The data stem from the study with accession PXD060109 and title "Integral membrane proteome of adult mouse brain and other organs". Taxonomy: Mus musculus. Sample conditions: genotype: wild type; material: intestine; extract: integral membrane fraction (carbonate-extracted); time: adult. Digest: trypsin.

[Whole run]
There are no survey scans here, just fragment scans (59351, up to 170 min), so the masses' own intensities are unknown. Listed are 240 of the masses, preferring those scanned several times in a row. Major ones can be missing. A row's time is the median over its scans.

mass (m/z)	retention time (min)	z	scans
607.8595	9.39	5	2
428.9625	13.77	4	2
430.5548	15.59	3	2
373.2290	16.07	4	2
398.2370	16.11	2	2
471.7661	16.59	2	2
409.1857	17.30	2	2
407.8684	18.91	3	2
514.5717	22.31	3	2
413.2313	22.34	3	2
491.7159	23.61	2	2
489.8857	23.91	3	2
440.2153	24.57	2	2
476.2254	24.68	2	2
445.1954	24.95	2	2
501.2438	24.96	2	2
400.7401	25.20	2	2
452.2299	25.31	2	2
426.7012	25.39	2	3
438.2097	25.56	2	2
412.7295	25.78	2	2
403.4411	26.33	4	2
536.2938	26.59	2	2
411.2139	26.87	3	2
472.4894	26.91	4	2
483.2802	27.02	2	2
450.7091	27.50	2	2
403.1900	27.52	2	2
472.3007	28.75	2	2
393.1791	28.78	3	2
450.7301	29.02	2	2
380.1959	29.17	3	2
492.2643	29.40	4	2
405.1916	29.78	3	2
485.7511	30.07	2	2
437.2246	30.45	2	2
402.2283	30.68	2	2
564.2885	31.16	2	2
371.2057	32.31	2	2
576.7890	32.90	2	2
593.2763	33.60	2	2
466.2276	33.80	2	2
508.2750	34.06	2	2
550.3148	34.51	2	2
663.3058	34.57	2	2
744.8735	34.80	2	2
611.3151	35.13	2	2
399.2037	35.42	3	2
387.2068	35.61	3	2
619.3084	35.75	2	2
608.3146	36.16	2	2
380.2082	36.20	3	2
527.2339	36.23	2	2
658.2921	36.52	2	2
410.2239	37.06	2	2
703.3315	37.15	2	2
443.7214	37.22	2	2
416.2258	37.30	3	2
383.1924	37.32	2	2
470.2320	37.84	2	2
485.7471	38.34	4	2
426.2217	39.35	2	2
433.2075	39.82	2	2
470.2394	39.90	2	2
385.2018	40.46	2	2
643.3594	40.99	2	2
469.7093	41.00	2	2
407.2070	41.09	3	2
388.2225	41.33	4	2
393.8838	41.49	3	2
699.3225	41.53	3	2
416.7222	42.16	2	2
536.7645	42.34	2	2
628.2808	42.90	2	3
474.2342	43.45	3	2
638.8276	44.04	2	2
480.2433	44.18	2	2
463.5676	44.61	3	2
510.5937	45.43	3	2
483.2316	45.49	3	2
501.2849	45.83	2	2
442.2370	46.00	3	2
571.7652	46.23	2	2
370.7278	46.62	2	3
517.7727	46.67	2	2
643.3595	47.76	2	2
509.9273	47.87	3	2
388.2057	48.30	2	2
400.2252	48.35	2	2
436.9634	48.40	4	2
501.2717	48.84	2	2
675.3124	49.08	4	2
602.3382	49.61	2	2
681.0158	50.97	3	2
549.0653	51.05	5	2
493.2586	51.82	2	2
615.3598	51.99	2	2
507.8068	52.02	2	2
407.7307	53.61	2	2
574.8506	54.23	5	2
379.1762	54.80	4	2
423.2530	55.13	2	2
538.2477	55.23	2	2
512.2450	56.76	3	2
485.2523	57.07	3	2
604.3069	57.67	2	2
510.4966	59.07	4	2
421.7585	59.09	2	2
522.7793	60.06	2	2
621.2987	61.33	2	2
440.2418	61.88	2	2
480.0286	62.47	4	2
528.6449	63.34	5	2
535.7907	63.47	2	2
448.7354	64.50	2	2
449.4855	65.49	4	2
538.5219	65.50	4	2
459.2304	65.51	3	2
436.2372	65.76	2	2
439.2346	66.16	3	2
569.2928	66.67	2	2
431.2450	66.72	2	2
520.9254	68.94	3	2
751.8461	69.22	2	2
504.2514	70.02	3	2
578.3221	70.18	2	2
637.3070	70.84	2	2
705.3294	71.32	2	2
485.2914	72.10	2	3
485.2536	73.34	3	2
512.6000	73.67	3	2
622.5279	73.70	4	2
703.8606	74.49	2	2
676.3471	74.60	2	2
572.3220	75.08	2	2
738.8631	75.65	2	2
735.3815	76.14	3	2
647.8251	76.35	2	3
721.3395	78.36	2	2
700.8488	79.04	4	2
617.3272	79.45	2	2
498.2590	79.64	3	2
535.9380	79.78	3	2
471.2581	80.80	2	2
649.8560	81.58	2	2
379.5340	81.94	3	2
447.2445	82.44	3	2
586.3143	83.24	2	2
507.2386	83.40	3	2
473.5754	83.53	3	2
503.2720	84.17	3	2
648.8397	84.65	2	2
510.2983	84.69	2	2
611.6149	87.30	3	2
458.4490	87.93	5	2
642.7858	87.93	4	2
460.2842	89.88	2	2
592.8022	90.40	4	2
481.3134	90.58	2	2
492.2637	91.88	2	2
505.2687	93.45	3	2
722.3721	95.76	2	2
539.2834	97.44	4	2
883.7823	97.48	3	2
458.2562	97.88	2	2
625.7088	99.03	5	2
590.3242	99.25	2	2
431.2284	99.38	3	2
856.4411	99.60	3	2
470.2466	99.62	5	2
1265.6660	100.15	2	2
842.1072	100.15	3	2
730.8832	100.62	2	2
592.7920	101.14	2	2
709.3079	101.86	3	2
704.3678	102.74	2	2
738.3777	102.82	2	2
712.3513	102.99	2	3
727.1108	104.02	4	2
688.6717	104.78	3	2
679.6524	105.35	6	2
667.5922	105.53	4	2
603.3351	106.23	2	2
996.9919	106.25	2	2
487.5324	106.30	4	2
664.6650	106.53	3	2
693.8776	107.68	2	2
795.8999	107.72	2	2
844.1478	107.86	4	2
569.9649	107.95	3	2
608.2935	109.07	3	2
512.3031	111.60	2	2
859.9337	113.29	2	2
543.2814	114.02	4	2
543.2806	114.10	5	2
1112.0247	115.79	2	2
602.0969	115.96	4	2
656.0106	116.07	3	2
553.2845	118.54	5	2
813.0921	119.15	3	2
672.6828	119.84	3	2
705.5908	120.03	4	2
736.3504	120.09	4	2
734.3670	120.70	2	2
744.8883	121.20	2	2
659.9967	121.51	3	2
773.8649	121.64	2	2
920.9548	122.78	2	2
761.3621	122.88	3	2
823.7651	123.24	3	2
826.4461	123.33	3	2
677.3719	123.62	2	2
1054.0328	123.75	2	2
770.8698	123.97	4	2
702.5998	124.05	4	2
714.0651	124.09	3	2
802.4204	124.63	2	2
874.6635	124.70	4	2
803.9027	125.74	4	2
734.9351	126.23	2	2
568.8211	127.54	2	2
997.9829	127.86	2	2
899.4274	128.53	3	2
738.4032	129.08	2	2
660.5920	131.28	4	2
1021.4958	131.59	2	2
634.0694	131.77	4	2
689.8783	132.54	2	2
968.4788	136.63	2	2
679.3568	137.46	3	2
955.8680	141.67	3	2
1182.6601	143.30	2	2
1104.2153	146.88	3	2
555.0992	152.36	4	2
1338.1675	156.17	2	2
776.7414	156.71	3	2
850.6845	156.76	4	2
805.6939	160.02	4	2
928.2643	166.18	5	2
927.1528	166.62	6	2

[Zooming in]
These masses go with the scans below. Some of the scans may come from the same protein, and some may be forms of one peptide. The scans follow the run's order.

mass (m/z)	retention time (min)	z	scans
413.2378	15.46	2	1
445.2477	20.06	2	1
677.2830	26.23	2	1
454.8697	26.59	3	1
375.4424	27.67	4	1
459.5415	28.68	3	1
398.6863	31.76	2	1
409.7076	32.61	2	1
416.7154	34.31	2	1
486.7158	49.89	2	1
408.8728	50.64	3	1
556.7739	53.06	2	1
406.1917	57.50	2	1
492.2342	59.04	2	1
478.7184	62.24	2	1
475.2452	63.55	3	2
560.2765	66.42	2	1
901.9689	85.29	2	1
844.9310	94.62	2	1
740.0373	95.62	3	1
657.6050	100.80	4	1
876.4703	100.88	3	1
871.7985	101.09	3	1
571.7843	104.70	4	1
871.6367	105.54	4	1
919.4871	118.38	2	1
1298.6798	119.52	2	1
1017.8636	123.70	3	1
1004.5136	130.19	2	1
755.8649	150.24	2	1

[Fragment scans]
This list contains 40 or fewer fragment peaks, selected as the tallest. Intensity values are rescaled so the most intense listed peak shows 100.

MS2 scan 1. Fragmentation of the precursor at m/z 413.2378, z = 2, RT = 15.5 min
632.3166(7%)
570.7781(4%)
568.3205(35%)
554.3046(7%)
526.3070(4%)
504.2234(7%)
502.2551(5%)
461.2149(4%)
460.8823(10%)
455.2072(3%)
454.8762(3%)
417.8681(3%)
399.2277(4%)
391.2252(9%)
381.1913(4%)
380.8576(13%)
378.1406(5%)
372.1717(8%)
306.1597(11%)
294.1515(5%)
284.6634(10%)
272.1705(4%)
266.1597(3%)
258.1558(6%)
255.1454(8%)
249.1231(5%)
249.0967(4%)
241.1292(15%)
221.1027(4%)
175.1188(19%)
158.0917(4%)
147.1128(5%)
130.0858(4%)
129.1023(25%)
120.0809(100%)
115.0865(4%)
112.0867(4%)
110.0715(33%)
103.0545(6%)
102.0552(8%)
Best match: TRPQAPR, 95%
Protein: Endoplasmic reticulum junction formation protein lunapark (Lnpk, Q7TQ95)
Assignments:
112.0867	imm. R-NH3
158.0917	y1-NH3+
175.1188	y1+
241.1292	b2-NH3+
255.1454	y2-NH3+
258.1558	b2+
272.1705	y2+
284.6634	y5++
526.3070	a5+
554.3046	b5+
568.3205	y5+

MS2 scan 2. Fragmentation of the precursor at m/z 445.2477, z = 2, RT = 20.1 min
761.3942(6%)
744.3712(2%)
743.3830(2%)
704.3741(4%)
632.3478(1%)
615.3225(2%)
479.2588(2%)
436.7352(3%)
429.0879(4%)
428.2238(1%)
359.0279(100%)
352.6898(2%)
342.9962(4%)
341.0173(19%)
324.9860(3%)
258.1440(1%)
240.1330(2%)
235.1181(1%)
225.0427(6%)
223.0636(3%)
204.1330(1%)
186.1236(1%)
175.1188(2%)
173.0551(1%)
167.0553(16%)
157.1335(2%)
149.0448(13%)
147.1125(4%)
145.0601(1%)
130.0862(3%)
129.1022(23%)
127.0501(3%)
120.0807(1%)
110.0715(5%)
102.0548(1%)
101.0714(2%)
Best match: KGPQGFQK, 90%
Protein: Cation-independent mannose-6-phosphate receptor (Igf2r, Q07113)
Assignments:
101.0714	imm. Q
120.0807	imm. F
129.1022	y1-H2O+
130.0862	y1-NH3+
147.1125	y1+
186.1236	b2+
240.1330	y4++
258.1440	y2-NH3+
352.6898	y6++
436.7352	precursor-NH3++
479.2588	y4+
615.3225	b6+
704.3741	y6+
743.3830	b7+
744.3712	y7-NH3+
761.3942	y7+

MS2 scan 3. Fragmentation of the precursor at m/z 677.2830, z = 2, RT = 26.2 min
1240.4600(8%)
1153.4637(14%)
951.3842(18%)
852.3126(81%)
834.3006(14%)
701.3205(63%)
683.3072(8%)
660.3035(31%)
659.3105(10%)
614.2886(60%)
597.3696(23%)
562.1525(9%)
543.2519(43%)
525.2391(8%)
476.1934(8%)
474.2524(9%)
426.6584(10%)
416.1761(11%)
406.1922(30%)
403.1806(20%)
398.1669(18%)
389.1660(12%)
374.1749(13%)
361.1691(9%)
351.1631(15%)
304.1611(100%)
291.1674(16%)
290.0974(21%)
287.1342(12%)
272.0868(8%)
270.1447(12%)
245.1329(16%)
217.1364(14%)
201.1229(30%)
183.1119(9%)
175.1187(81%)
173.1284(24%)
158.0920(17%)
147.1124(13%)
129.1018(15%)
Best match: LSSDVC(triox)SAHDGSK, 90%
Protein: Cation-independent mannose-6-phosphate receptor (Igf2r, Q07113)
Assignments:
129.1018	y1-H2O+
147.1124	y1+
173.1284	a2+
183.1119	b2-H2O+
201.1229	b2+
270.1447	b3-H2O+
272.0868	SSD-H2O internal
290.0974	SSD internal
291.1674	y3+
351.1631	y7++
389.1660	y4-NH3+
403.1806	b4+
406.1922	y4+
426.6584	y8++
476.1934	y9++
525.2391	y5-H2O+
543.2519	y5+
614.2886	y6+
683.3072	y7-H2O+
701.3205	y7+
834.3006	y8-H2O+
852.3126	y8+
951.3842	y9+
1240.4600	y12+

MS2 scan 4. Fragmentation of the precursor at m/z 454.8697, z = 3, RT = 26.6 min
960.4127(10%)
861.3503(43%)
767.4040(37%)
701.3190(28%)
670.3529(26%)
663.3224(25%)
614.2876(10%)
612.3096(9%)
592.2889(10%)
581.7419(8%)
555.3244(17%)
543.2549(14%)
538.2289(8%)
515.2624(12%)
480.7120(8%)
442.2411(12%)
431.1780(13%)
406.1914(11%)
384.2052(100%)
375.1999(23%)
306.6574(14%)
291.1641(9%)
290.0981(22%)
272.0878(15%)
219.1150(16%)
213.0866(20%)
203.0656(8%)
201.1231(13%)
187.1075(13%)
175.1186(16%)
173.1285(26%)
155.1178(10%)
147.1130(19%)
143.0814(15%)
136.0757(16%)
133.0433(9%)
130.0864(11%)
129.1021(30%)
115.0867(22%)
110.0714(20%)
Against scan 3, the neutral mass is about 9.04 Da heavier. Recurring here: scan 3's b2+, y1+, y3+, y4+, y5+, y6+ and y7+. Shifted by that mass, divided by the ion's charge: that scan's y8+ to 861.3503, y8++ to 431.1780, y9+ to 960.4127, y9++ to 480.7120.
Best match: LSSDVC(cam)SAHDGSK, 99%
Protein: Cation-independent mannose-6-phosphate receptor (Igf2r, Q07113)
Assignments:
110.0714	imm. H
129.1021	y1-H2O+
130.0864	y1-NH3+
133.0433	imm. C(cam)
147.1130	y1+
173.1285	a2+
201.1231	b2+
272.0878	SSD-H2O internal
290.0981	SSD internal
291.1641	y3+
406.1914	y4+
431.1780	y8++
480.7120	y9++
538.2289	y10++
543.2549	y5+
581.7419	y11++
614.2876	y6+
701.3190	y7+
861.3503	y8+
960.4127	y9+
Further peaks fit a co-eluting peptide: AAPDITGHK [z=2] - b2+ 143.0814, y4+ 442.2411, y5+ 555.3244, y6+ 670.3529, y7+ 767.4040

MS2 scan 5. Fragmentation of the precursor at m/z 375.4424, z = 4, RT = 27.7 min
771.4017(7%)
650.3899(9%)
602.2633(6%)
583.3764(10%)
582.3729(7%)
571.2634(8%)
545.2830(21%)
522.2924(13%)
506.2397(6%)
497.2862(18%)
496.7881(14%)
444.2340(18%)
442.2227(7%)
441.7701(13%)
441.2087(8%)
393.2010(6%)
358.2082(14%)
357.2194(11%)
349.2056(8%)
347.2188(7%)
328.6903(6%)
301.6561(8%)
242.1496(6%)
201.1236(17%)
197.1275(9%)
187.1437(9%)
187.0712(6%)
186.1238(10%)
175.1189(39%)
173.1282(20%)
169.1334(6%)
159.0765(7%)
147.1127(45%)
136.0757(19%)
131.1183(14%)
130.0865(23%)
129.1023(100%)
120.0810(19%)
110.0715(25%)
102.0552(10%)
Best match: LGKDGQEN(deam)GHITTK, 80%; alternatively something unlisted, 20%
Protein: Cation-independent mannose-6-phosphate receptor (Igf2r, Q07113), if the peptide is right
Assignments:
102.0552	imm. E
110.0715	imm. H
129.1023	y1-H2O+
130.0865	y1-NH3+
147.1127	y1+
328.6903	y6++
349.2056	y3+
506.2397	y9-NH3++
771.4017	y7+

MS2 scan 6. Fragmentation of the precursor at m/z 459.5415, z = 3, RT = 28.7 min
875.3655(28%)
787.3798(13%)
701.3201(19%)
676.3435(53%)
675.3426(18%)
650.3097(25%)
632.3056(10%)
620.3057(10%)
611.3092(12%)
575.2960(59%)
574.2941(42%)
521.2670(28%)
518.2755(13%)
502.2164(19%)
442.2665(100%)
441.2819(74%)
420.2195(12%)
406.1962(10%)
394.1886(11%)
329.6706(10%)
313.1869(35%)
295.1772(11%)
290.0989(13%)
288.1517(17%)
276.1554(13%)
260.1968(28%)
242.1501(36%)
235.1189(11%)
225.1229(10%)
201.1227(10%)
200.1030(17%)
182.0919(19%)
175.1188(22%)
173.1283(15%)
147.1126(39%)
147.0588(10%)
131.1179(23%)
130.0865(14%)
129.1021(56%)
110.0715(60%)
Compared with scan 4, this peptide measures about 14.02 Da heavier. The peaks in common include scan 4's b2+, y1+, y4+ and y7+. Moved by the same mass: that scan's y8+ to 875.3655.
Best match: LSSDVC(pam)SAHDGSK, 90%
Protein: Cation-independent mannose-6-phosphate receptor (Igf2r, Q07113)
Assignments:
110.0715	imm. H
129.1021	y1-H2O+
130.0865	y1-NH3+
147.1126	y1+
173.1283	a2+
201.1227	b2+
288.1517	b3+
290.0989	SSD internal
406.1962	y4+
701.3201	y7+
875.3655	y8+

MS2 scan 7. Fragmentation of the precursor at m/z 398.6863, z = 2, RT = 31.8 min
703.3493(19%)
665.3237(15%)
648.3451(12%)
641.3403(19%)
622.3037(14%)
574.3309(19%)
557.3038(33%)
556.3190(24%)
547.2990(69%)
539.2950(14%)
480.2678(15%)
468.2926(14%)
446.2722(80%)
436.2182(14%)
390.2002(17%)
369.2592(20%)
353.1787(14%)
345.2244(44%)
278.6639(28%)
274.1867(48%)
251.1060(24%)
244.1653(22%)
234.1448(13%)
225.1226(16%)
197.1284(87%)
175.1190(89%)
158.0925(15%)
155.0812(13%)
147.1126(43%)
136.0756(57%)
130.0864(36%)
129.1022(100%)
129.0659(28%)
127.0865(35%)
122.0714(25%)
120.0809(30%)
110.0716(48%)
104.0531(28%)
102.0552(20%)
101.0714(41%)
Best match: SSGFC(pam)PK, 40%; alternatively something unlisted, 60%
Protein: Choline transporter-like protein 1 (Slc44a1, Q6X893), if the peptide is right
Assignments:
120.0809	imm. F
129.1022	y1-H2O+
130.0864	y1-NH3+
147.1126	y1+
244.1653	y2+
622.3037	y5+

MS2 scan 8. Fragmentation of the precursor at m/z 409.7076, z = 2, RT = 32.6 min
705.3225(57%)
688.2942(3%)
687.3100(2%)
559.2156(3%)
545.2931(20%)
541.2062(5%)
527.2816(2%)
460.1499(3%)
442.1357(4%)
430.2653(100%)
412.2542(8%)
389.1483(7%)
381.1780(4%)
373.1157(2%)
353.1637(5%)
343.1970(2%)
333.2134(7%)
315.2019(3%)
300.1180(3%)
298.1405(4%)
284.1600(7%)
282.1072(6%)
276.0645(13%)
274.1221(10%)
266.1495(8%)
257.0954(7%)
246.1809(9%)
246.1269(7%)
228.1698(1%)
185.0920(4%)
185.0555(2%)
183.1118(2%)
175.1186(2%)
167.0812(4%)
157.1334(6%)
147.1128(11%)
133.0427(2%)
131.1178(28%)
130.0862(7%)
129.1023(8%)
Best match: LC(cam)DPSVK, 50%; alternatively IC(cam)DPSVK, 50%
Protein: Mitochondrial amidoxime reducing component 2 (Mtarc2, Q922Q1) (or a close relative)
Assignments for the leading candidate:
129.1023	y1-H2O+
130.0862	y1-NH3+
133.0427	imm. C(cam)
147.1128	y1+
167.0812	PS-H2O internal
185.0920	PS internal
228.1698	y2-H2O+
246.1269	a2+
246.1809	y2+
266.1495	PSV-H2O internal
274.1221	b2+
276.0645	C(cam)D internal
282.1072	DPS-H2O internal
284.1600	PSV internal
300.1180	DPS internal
315.2019	y3-H2O+
333.2134	y3+
353.1637	y6++
373.1157	C(cam)DP internal
389.1483	b3+
412.2542	y4-H2O+
430.2653	y4+
460.1499	C(cam)DPS internal
527.2816	y5-H2O+
545.2931	y5+
687.3100	y6-H2O+
688.2942	y6-NH3+
705.3225	y6+

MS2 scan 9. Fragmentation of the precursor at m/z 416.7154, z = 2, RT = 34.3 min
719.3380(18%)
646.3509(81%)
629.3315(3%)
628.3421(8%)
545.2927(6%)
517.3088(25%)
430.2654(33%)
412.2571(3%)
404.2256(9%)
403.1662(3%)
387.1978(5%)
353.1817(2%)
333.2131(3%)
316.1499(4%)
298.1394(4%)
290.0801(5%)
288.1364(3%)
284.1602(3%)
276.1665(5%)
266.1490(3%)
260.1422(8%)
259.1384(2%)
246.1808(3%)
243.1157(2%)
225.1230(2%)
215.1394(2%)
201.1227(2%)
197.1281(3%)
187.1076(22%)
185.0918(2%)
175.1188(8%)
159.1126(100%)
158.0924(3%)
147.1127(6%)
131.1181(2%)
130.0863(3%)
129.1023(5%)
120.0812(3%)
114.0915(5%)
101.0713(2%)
Best match: LC(pam)DPSVK, 85%; alternatively something unlisted, 15%
Protein: Mitochondrial amidoxime reducing component 2 (Mtarc2, Q922Q1) (or a close relative)
Assignments:
129.1023	y1-H2O+
130.0863	y1-NH3+
147.1127	y1+
246.1808	y2+
260.1422	a2+
266.1490	PSV-H2O internal
284.1602	PSV internal
288.1364	b2+
333.2131	y3+
403.1662	b3+
412.2571	y4-H2O+
430.2654	y4+
545.2927	y5+
719.3380	y6+

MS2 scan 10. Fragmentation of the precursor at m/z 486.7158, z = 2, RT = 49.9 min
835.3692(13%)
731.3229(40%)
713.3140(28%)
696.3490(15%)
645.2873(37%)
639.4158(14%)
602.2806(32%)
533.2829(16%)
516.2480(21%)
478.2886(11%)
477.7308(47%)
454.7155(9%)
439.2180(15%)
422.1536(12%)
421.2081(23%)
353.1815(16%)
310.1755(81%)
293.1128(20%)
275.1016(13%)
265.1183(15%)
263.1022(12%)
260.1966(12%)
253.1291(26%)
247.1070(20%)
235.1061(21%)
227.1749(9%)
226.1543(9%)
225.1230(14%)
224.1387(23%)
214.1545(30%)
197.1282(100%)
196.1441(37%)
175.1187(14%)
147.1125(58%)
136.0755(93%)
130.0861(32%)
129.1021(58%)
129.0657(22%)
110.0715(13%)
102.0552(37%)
Best match: M(ox)EYFRPN, 50%; alternatively something unlisted, 50%
Protein: Mitochondrial amidoxime reducing component 2 (Mtarc2, Q922Q1), if the peptide is right
Assignments:
102.0552	imm. E
136.0755	imm. Y
454.7155	precursor-CH4SO++
516.2480	y4-NH3+
533.2829	y4+
696.3490	y5+

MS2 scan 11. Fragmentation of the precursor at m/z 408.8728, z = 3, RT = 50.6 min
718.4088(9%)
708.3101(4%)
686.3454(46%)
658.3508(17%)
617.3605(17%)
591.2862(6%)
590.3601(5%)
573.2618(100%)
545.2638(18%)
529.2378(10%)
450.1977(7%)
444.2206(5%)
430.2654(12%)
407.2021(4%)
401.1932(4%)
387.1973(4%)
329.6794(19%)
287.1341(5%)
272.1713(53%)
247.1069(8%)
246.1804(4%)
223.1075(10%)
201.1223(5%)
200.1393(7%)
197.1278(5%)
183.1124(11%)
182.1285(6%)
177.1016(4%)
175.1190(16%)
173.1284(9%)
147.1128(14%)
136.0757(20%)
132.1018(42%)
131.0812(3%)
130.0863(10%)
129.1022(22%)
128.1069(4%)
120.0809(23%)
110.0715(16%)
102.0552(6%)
Relative to scan 9, this peptide measures about 392.18 Da heavier. Recurring here: scan 9's y1+, y2+ and y4+.
Best match: SYRLC(cam)DPSVK, 90%
Protein: Mitochondrial amidoxime reducing component 2 (Mtarc2, Q922Q1)
Assignments:
129.1022	y1-H2O+
130.0863	y1-NH3+
136.0757	imm. Y
147.1128	y1+
223.1075	a2+
246.1804	y2+
401.1932	y7-NH3++
407.2021	b3+
430.2654	y4+

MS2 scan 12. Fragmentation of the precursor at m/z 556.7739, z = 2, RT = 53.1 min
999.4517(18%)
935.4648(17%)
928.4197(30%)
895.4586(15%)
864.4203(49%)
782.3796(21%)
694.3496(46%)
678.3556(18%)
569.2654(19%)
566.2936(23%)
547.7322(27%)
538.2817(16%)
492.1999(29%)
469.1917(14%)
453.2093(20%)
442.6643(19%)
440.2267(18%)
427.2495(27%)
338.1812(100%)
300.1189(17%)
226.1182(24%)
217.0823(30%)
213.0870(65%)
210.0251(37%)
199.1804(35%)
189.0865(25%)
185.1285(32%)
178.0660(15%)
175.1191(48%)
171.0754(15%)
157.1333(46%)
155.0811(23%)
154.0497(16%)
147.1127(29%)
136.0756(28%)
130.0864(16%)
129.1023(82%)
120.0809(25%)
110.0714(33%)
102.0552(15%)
Best match: LASM(ox)QLDYR, 99%
Protein: Cation-independent mannose-6-phosphate receptor (Igf2r, Q07113)
Assignments:
136.0756	imm. Y
157.1333	a2+
175.1191	y1+
185.1285	b2+
338.1812	y2+
453.2093	y3+
566.2936	y4+
694.3496	y5+
864.4203	y7-CH4SO+
928.4197	y7+
935.4648	y8-CH4SO+
999.4517	y8+

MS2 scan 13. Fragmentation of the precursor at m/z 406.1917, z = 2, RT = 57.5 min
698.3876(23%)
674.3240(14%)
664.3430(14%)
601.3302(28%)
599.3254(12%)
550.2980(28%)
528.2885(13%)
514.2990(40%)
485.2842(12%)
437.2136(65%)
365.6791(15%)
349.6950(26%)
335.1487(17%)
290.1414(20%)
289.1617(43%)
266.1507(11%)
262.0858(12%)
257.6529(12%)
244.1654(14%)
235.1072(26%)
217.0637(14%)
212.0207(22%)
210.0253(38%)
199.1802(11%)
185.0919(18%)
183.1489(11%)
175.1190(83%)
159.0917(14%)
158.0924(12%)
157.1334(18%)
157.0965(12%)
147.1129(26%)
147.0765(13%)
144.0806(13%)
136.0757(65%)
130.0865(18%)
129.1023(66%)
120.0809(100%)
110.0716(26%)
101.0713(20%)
Best match: M(ox)GGLFS(fo)R, 90%
Protein: Endoplasmic reticulum junction formation protein lunapark (Lnpk, Q7TQ95)
Assignments:
120.0809	imm. F
158.0924	y1-NH3+
175.1190	y1+
262.0858	b3+
437.2136	y3+
550.2980	y4+
664.3430	y6+

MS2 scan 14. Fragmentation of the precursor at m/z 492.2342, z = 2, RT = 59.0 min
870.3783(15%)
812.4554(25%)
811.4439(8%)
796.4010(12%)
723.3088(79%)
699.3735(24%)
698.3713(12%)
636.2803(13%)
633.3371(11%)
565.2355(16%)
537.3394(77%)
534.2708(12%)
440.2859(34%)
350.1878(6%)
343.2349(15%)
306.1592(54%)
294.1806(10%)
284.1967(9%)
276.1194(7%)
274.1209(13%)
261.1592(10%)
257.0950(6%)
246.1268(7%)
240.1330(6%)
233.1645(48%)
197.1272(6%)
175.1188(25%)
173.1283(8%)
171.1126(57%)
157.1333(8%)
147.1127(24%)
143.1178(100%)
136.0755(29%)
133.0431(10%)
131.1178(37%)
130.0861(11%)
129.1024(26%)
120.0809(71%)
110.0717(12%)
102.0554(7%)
Best match: LFSASGDMR, 99%
Protein: Cation-independent mannose-6-phosphate receptor (Igf2r, Q07113)
Assignments:
120.0809	imm. F
175.1188	y1+
233.1645	a2+
261.1592	b2+
274.1209	y5-H2O++
306.1592	y2+
565.2355	y5+
636.2803	y6+
723.3088	y7+
870.3783	y8+
Further peaks fit a co-eluting peptide: AVLC(cam)PPPVK [z=2] - y1+ 147.1127, b2+ 171.1126, b3+ 284.1967, y3+ 343.2349, y4+ 440.2859, y5+ 537.3394

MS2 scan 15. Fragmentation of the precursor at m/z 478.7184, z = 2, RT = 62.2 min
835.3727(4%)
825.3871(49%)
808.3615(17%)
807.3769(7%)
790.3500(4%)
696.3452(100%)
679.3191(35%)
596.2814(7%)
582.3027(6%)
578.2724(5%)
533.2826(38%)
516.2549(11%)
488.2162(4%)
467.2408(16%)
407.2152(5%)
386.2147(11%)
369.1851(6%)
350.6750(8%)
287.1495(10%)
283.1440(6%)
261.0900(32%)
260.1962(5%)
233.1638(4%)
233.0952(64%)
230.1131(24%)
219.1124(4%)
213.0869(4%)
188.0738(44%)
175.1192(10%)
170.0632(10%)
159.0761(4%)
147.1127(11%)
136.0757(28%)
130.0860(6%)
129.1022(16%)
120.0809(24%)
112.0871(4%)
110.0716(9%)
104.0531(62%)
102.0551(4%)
Best match: MEYFRPN, 99%
Protein: Mitochondrial amidoxime reducing component 2 (Mtarc2, Q922Q1)
Assignments:
102.0551	imm. E
104.0531	imm. M
112.0871	imm. R-NH3
120.0809	imm. F
136.0757	imm. Y
213.0869	y2-NH3+
230.1131	y2+
233.0952	a2+
261.0900	b2+
369.1851	y3-NH3+
386.2147	y3+
467.2408	YFR internal
516.2549	y4-NH3+
533.2826	y4+
596.2814	EYFR internal
679.3191	y5-NH3+
696.3452	y5+
807.3769	y6-H2O+
808.3615	y6-NH3+
825.3871	y6+

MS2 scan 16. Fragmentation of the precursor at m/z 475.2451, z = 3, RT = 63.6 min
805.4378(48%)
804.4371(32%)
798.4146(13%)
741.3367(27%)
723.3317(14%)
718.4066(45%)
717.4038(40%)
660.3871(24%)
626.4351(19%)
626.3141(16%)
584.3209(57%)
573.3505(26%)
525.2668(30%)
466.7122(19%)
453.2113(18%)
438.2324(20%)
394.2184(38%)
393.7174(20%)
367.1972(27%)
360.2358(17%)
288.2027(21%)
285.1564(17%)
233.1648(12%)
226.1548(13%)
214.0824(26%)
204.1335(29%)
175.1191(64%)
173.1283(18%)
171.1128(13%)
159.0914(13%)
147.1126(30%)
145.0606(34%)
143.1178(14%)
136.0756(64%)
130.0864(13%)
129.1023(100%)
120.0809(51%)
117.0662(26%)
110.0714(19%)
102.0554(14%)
Best match: KPWTAVDTSAYGK, 99%
Protein: Cation-independent mannose-6-phosphate receptor (Igf2r, Q07113)
Assignments:
129.1023	y1-H2O+
130.0864	y1-NH3+
136.0756	imm. Y
147.1126	y1+
159.0914	imm. W
204.1335	y2+
226.1548	b2+
367.1972	y3+
438.2324	y4+
525.2668	y5+
584.3209	b5+
626.3141	y6+
723.3317	y7-H2O+
741.3367	y7+
798.4146	b7+

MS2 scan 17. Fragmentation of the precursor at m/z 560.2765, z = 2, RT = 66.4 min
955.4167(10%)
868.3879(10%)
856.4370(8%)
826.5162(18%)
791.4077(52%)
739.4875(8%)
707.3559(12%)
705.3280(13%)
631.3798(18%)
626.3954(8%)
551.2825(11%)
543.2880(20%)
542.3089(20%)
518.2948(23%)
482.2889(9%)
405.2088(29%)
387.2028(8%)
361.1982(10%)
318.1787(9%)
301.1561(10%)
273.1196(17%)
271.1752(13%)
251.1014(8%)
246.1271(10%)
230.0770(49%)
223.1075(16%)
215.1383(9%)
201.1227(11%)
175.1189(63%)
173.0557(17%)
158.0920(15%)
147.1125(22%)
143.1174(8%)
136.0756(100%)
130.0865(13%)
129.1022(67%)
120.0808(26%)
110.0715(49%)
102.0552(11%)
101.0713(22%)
Best match: DGGVC(cam)LLSGNK, 99%
Protein: Cation-independent mannose-6-phosphate receptor (Igf2r, Q07113)
Assignments:
129.1022	y1-H2O+
130.0865	y1-NH3+
147.1125	y1+
173.0557	b2+
230.0770	b3+
318.1787	y3+
387.2028	y4-H2O+
405.2088	y4+
518.2948	y5+
631.3798	y6+
791.4077	y7+

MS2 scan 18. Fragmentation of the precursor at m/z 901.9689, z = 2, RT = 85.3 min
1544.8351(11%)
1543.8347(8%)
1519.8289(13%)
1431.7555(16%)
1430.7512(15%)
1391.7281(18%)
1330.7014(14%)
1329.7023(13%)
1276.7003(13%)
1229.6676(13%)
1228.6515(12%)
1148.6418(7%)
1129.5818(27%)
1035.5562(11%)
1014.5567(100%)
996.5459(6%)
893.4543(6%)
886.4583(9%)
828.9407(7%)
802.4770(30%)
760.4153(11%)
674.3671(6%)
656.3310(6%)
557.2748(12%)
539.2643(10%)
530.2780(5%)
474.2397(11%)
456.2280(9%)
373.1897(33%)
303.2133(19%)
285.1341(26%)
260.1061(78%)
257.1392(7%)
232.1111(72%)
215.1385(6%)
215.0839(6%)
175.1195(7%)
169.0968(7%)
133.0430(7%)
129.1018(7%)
Best match: C(cam)VLTTVDPDTGIIDRK, 99%
Protein: Mitochondrial amidoxime reducing component 2 (Mtarc2, Q922Q1)
Assignments:
129.1018	y1-H2O+
133.0430	a1+
215.1385	LT internal
232.1111	a2+
260.1061	b2+
303.2133	y2+
373.1897	b3+
456.2280	b4-H2O+
474.2397	b4+
557.2748	b5-H2O+
802.4770	y7+
893.4543	precursor-NH3++
996.5459	y9-H2O+
1014.5567	y9+
1129.5818	y10+
1228.6515	y11+
1329.7023	y12+
1330.7014	y12+ isotope
1430.7512	y13+
1431.7555	y13+ isotope
1543.8347	y14+
1544.8351	y14+ isotope

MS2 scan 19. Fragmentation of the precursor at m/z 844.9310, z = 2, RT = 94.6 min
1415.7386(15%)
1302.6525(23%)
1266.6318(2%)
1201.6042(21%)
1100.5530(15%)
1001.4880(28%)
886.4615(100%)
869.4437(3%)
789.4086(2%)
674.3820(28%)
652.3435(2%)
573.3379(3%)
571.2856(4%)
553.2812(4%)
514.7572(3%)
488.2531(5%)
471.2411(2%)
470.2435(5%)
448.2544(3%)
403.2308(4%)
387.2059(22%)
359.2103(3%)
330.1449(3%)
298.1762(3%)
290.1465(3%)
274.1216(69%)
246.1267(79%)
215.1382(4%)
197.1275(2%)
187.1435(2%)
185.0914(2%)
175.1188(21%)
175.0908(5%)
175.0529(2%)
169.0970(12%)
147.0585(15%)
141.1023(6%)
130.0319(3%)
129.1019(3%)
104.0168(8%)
Best match: C(pam)VLTTVDPDTGIIDR, 75%; alternatively something unlisted, 25%
Protein: Mitochondrial amidoxime reducing component 2 (Mtarc2, Q922Q1), if the peptide is right
Assignments:
147.0585	a1+
175.1188	y1+
187.1435	LT-CO internal
197.1275	LT-H2O internal
215.1382	LT internal
246.1267	a2+
274.1216	b2+
290.1465	y2+
359.2103	a3+
387.2059	b3+
403.2308	y3+
470.2435	b4-H2O+
488.2531	b4+
571.2856	b5-H2O+
573.3379	y5+
674.3820	y6+
789.4086	y7+
886.4615	y8+
1001.4880	y9+
1100.5530	y10+
1201.6042	y11+
1302.6525	y12+
1415.7386	y13+

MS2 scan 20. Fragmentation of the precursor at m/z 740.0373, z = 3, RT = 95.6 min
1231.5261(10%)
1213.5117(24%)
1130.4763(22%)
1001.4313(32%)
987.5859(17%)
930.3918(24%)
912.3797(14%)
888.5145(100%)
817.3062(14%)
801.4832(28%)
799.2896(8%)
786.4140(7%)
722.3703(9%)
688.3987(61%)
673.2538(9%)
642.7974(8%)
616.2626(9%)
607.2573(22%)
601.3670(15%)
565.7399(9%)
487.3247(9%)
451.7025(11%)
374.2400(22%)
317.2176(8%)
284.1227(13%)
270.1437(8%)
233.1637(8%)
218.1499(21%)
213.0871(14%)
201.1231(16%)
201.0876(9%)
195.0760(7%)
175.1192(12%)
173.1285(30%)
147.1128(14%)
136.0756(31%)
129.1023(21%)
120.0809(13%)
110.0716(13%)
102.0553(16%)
Best match: YENHEGSLAETVSISNLGVAK, 99%
Protein: Cation-independent mannose-6-phosphate receptor (Igf2r, Q07113)
Assignments:
102.0553	imm. E
110.0716	imm. H
129.1023	y1-H2O+
136.0756	imm. Y
147.1128	y1+
201.0876	AE internal
201.1231	y2-NH3+
218.1499	y2+
317.2176	y3+
374.2400	y4+
487.3247	y5+
565.7399	b10++
601.3670	y6+
607.2573	b11-H2O++
616.2626	b11++
673.2538	b5+
688.3987	y7+
801.4832	y8+
817.3062	b7+
888.5145	y9+
912.3797	b8-H2O+
930.3918	b8+
987.5859	y10+
1001.4313	b9+
1130.4763	b10+
1213.5117	b11-H2O+
1231.5261	b11+

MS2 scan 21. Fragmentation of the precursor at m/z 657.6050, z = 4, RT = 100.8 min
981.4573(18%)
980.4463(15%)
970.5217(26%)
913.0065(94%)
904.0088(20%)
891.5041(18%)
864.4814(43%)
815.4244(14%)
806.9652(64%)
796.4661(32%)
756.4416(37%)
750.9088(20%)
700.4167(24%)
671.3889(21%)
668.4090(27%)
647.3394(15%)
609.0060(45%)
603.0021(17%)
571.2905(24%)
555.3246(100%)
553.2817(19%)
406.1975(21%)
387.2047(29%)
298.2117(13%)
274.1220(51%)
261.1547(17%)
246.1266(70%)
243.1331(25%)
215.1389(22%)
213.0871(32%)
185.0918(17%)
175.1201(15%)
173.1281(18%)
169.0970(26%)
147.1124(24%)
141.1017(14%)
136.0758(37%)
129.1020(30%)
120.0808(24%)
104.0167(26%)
Best match: C(pam)VLTTVDPDTGIIDRKEPLETLK, 40%; alternatively something unlisted, 60%
Protein: Mitochondrial amidoxime reducing component 2 (Mtarc2, Q922Q1), if the peptide is right
Assignments:
129.1020	y1-H2O+
147.1124	y1+
185.0918	DP-CO internal
213.0871	DP internal
215.1389	LT internal
243.1331	LE internal
246.1266	a2+
274.1220	b2+
387.2047	b3+
571.2905	b5-H2O+
609.0060	y16+++
671.3889	y11++
700.4167	y6+
756.4416	y13++
806.9652	y14++
864.4814	y15++
904.0088	y16-H2O++
913.0065	y16++
970.5217	y17++

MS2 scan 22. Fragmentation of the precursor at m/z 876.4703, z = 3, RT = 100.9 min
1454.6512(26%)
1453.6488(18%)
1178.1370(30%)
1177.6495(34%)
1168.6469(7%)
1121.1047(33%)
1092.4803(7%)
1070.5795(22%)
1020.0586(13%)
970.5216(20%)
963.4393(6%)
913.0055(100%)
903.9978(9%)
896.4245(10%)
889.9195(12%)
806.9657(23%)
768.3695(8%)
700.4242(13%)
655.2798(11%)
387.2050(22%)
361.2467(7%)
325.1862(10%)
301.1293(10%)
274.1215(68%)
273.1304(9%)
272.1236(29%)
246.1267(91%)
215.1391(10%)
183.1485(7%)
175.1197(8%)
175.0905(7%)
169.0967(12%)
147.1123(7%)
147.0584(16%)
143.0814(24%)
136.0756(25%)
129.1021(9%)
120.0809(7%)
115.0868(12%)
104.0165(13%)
Best match: C(pam)VLTTVDPDTGIIDRKEPLETLK, 40%; alternatively something unlisted, 60%
Protein: Mitochondrial amidoxime reducing component 2 (Mtarc2, Q922Q1), if the peptide is right
Assignments:
129.1021	y1-H2O+
147.0584	a1+
147.1123	y1+
215.1391	LT internal
246.1267	a2+
274.1215	b2+
361.2467	y3+
387.2050	b3+
700.4242	y6+
806.9657	y14++
903.9978	y16-H2O++
913.0055	y16++
970.5216	y17++
1020.0586	y18++
1070.5795	y19++
1121.1047	y20++
1168.6469	y21-H2O++
1177.6495	y21++

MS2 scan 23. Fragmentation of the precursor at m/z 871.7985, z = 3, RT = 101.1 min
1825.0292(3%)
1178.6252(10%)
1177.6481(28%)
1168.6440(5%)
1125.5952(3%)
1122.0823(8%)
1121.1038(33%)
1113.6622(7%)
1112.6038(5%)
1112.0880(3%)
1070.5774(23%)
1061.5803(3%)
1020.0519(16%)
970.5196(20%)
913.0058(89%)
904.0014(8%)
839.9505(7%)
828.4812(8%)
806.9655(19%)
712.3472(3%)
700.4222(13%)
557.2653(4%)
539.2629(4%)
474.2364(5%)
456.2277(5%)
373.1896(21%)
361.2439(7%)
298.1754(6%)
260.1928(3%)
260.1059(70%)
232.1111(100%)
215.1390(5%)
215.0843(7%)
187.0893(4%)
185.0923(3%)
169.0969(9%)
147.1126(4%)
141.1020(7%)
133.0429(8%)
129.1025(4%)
Compared with scan 18, the neutral mass is about 810.45 Da heavier. Recurring here: scan 18's b2+, b3+ and b4+. Moved by the same mass: scan 18's y2+ to 1113.6622 (y9+ here).
Best match: C(cam)VLTTVDPDTGIIDRKEPLETLK, 99%
Protein: Mitochondrial amidoxime reducing component 2 (Mtarc2, Q922Q1)
Assignments:
129.1025	y1-H2O+
133.0429	a1+
147.1126	y1+
215.1390	LT internal
232.1111	a2+
260.1059	b2+
361.2439	y3+
373.1896	b3+
456.2277	b4-H2O+
474.2364	b4+
700.4222	y6+
806.9655	y14++
904.0014	y16-H2O++
913.0058	y16++
970.5196	y17++
1020.0519	y18++
1061.5803	y19-H2O++
1070.5774	y19++
1112.0880	y20-H2O++
1113.6622	y9+
1121.1038	y20++
1168.6440	y21-H2O++
1177.6481	y21++

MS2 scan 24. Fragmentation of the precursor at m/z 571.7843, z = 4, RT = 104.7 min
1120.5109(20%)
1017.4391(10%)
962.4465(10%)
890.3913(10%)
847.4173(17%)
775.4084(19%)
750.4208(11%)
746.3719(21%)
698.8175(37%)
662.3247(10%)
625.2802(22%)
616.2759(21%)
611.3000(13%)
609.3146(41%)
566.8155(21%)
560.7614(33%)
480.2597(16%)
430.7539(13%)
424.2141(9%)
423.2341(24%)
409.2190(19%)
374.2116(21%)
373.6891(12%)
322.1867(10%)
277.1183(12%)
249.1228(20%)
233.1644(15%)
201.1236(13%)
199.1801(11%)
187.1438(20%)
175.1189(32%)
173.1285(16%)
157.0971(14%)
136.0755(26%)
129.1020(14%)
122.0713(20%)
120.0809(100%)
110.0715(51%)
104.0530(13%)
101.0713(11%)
Best match: not identified

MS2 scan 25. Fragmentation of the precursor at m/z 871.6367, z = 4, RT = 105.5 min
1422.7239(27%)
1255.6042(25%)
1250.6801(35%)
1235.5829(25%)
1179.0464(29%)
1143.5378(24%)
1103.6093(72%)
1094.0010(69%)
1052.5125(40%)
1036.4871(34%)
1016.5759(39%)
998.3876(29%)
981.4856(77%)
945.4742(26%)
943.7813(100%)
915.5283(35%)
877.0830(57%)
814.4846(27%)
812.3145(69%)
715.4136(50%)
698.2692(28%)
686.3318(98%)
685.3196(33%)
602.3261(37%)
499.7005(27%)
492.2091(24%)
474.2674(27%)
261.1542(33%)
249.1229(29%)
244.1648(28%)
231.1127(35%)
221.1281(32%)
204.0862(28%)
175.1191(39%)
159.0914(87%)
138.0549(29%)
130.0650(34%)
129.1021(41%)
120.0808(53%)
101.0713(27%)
Best match: HSESEQNWEAVDGSQAESEKYFFINVC(cam)HR, 90%
Protein: Cation-independent mannose-6-phosphate receptor (Igf2r, Q07113)
Assignments:
101.0713	imm. Q
120.0808	imm. F
159.0914	imm. W
175.1191	y1+
499.7005	b8++
685.3196	y5+
698.2692	b6+
812.3145	b7+
945.4742	y7+
998.3876	b8+
1036.4871	y17++
1094.0010	y18++
1143.5378	y19++
1179.0464	y20++
1255.6042	y9+
Further peaks fit a co-eluting peptide: FTAGDFSTTVIQNVNK [z=2] - b2+ 249.1229, y2+ 261.1542, y4+ 474.2674, b5+ 492.2091, y5+ 602.3261, y6+ 715.4136, y8+ 915.5283, y9+ 1016.5759, y10+ 1103.6093, y11+ 1250.6801, y13+ 1422.7239

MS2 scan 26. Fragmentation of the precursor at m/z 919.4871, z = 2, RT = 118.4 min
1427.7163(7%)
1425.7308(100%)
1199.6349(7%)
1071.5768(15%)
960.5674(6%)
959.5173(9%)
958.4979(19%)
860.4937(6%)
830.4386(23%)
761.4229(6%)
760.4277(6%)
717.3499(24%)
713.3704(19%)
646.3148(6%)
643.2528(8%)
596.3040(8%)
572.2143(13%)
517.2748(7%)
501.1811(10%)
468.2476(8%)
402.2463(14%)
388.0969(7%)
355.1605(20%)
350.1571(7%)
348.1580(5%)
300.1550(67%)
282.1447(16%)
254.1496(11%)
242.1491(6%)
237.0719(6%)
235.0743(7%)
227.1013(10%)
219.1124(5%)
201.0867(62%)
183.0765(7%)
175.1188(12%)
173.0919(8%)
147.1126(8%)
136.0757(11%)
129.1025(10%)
Best match: EAVIPEQLQIAEDNLR, 99%
Protein: Choline transporter-like protein 1 (Slc44a1, Q6X893)
Assignments:
173.0919	a2+
175.1188	y1+
183.0765	b2-H2O+
201.0867	b2+
227.1013	PE internal
242.1491	QL internal
282.1447	b3-H2O+
300.1550	b3+
355.1605	PEQ internal
402.2463	y3+
468.2476	IPEQ internal
517.2748	y4+
596.3040	PEQLQ internal
646.3148	y5+
713.3704	y12++
717.3499	y6+
830.4386	y7+
958.4979	y8+
1071.5768	y9+
1199.6349	y10+
1425.7308	y12+

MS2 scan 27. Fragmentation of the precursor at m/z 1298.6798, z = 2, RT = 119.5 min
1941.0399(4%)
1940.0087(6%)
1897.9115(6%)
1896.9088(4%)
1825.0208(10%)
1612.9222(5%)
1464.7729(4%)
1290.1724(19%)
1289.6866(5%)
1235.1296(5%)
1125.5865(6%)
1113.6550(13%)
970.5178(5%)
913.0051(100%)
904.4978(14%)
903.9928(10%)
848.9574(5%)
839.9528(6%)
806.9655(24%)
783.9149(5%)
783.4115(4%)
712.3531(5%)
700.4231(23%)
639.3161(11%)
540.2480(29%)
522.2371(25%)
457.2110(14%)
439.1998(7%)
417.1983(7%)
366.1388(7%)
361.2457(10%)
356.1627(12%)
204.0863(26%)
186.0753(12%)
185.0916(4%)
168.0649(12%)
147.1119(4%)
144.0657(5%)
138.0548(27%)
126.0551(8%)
Best match: C(pyrocam)VLTTVDPDTGIIDRKEPLETLK, 40%; alternatively something unlisted, 60%
Protein: Mitochondrial amidoxime reducing component 2 (Mtarc2, Q922Q1), if the peptide is right
Assignments:
147.1119	y1+
356.1627	b3+
361.2457	y3+
417.1983	TTVD internal
439.1998	b4-H2O+
457.2110	b4+
540.2480	b5-H2O+
639.3161	b6-H2O+
700.4231	y6+
806.9655	y14++
903.9928	y16-H2O++
904.4978	y16-NH3++
913.0051	y16++
970.5178	y17++
1113.6550	y9+
1290.1724	precursor-NH3++
1612.9222	y14+

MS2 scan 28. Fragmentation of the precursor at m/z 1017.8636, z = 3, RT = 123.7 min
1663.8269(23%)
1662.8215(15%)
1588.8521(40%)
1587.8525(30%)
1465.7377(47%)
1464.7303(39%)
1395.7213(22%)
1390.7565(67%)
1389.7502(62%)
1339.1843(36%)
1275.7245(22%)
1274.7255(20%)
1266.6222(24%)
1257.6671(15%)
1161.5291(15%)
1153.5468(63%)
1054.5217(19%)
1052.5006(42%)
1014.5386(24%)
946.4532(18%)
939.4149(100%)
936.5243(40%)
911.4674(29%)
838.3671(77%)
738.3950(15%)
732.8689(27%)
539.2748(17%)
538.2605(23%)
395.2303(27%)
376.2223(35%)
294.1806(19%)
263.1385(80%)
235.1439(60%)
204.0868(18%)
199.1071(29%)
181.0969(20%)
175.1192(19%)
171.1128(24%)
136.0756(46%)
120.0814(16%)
Best match: VYIYLQRPAGIDPTPTLTLTGQDEFSR, 99%
Protein: Integrin alpha-5 (Itga5, P11688)
Assignments:
120.0814	imm. F
136.0756	imm. Y
171.1128	GI internal
175.1192	y1+
181.0969	PT-H2O internal
199.1071	PT internal
235.1439	a2+
263.1385	b2+
376.2223	b3+
538.2605	y4+
732.8689	y13++
838.3671	y7+
936.5243	b7+
939.4149	y8+
1052.5006	y9+
1153.5468	y10+
1257.6671	b23++
1266.6222	y11+
1274.7255	b11+
1275.7245	b11+ isotope
1389.7502	b12+
1390.7565	b12+ isotope
1395.7213	b25++
1464.7303	y13+
1465.7377	y13+ isotope
1587.8525	b14+
1588.8521	b14+ isotope
1662.8215	y15+
1663.8269	y15+ isotope

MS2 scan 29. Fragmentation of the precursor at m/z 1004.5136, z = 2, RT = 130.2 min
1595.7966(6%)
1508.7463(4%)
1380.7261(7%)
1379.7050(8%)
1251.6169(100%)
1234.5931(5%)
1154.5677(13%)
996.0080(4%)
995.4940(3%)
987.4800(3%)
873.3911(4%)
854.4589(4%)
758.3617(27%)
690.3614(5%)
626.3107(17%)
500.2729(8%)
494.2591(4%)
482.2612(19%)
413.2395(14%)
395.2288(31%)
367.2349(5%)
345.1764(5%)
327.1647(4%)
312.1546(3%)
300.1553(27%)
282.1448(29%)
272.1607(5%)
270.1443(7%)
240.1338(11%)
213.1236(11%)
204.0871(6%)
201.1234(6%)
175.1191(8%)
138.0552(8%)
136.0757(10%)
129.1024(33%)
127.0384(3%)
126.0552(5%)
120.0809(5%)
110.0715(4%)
Best match: (ac)-EKLESEVFWLLASQMR, 55%; alternatively (ac)-EKLSEEVFWLLASQMR, 10%; alternatively something unlisted, 35%
Protein: Uncharacterized protein (Q3TUR3), if the peptide is right
Assignments for the leading candidate:
120.0809	imm. F
175.1191	y1+
272.1607	a2+
282.1448	b2-H2O+
300.1553	b2+
395.2288	b3-H2O+
413.2395	b3+
494.2591	y8-NH3++
690.3614	y11++
758.3617	b6+
996.0080	precursor-NH3++
1379.7050	y11+
1595.7966	y13+

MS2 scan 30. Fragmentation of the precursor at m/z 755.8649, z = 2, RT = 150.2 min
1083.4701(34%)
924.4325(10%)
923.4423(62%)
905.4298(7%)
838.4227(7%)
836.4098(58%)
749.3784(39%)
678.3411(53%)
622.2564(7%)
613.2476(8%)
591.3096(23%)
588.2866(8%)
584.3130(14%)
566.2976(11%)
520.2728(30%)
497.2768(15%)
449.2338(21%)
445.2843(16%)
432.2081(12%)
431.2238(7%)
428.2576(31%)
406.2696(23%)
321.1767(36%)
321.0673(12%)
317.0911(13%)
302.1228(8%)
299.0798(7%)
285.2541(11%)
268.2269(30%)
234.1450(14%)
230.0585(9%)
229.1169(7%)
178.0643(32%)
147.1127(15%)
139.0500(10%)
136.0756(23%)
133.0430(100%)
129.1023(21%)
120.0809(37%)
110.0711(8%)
Best match: (myr)-GC(cam)C(cam)SSASAAQSSK, 90%
Protein: Choline transporter-like protein 1 (Slc44a1, Q6X893)
Assignments:
129.1023	y1-H2O+
133.0430	imm. C(cam)
147.1127	y1+
234.1450	y2+
268.2269	b1+
321.0673	C(cam)C(cam) internal
321.1767	y3+
428.2576	b2+
431.2238	y4-H2O+
432.2081	y4-NH3+
449.2338	y4+
520.2728	y5+
588.2866	b3+
591.3096	y6+
613.2476	y12-H2O++
622.2564	y12++
678.3411	y7+
749.3784	y8+
836.4098	y9+
905.4298	y10-H2O+
923.4423	y10+
1083.4701	y11+

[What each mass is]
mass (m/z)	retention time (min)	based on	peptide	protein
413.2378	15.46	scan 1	TRPQAPR	Lnpk
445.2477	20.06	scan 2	KGPQGFQK	Igf2r
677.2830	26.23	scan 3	LSSDVC(triox)SAHDGSK	Igf2r
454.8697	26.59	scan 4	LSSDVC(cam)SAHDGSK	Igf2r
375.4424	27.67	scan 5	LGKDGQEN(deam)GHITTK (uncertain)	Igf2r, if the peptide is right
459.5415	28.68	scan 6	LSSDVC(pam)SAHDGSK	Igf2r
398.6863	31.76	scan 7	SSGFC(pam)PK (only a guess)	Slc44a1, if the peptide is right
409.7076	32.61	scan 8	LC(cam)DPSVK (I or L uncertain)	Mtarc2 (or a close relative)
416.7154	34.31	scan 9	LC(pam)DPSVK	Mtarc2 (or a close relative)
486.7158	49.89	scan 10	M(ox)EYFRPN (only a guess)	Mtarc2, if the peptide is right
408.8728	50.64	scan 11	SYRLC(cam)DPSVK	Mtarc2
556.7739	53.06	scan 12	LASM(ox)QLDYR	Igf2r
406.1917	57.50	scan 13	M(ox)GGLFS(fo)R	Lnpk
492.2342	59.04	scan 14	LFSASGDMR	Igf2r
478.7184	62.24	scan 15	MEYFRPN	Mtarc2
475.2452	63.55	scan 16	KPWTAVDTSAYGK	Igf2r
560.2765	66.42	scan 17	DGGVC(cam)LLSGNK	Igf2r
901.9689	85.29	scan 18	C(cam)VLTTVDPDTGIIDRK	Mtarc2
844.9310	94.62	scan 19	C(pam)VLTTVDPDTGIIDR (uncertain)	Mtarc2, if the peptide is right
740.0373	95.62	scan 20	YENHEGSLAETVSISNLGVAK	Igf2r
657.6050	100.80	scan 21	C(pam)VLTTVDPDTGIIDRKEPLETLK (only a guess)	Mtarc2, if the peptide is right
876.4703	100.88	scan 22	C(pam)VLTTVDPDTGIIDRKEPLETLK (only a guess)	Mtarc2, if the peptide is right
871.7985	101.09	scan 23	C(cam)VLTTVDPDTGIIDRKEPLETLK	Mtarc2
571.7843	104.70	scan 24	unknown	-
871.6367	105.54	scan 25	HSESEQNWEAVDGSQAESEKYFFINVC(cam)HR	Igf2r
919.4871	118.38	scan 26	EAVIPEQLQIAEDNLR	Slc44a1
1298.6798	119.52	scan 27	C(pyrocam)VLTTVDPDTGIIDRKEPLETLK (only a guess)	Mtarc2, if the peptide is right
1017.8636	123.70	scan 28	VYIYLQRPAGIDPTPTLTLTGQDEFSR	Itga5
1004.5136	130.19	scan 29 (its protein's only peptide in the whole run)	(ac)-EKLESEVFWLLASQMR (uncertain)	Uncharacterized protein (Q3TUR3), if the peptide is right (rests on one peptide)
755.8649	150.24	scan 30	(myr)-GC(cam)C(cam)SSASAAQSSK	Slc44a1

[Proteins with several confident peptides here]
- Scans 1 and 13: 2 peptides of Endoplasmic reticulum junction formation protein lunapark (Lnpk, Q7TQ95). These scans cover residues 1-7 and 305-311 of its 425 residues.
- Scans 2, 3, 4, 6, 12, 14, 16, 17, 20 and 25: 8 peptides of Cation-independent mannose-6-phosphate receptor (Igf2r, Q07113). These scans cover residues 487-515, 827-847, 1097-1109, 1258-1270, 1279-1286, 1845-1855, 1862-1870 and 2150-2158 of its 2483 residues. Scan 5 may belong here too.
- Scans 8, 9, 11, 15, 18 and 23: 5 peptides of Mitochondrial amidoxime reducing component 2 (Mtarc2, Q922Q1). These scans cover residues 235-241 and 274-306 of its 338 residues. 1 of the peptides could also come from a close relative. Scans 10, 19, 21, 22 and 27 may belong here too.
- Scans 26 and 30: 2 peptides of Choline transporter-like protein 1 (Slc44a1, Q6X893). These scans cover residues 2-14 and 271-286 of its 653 residues. Scan 7 may belong here too.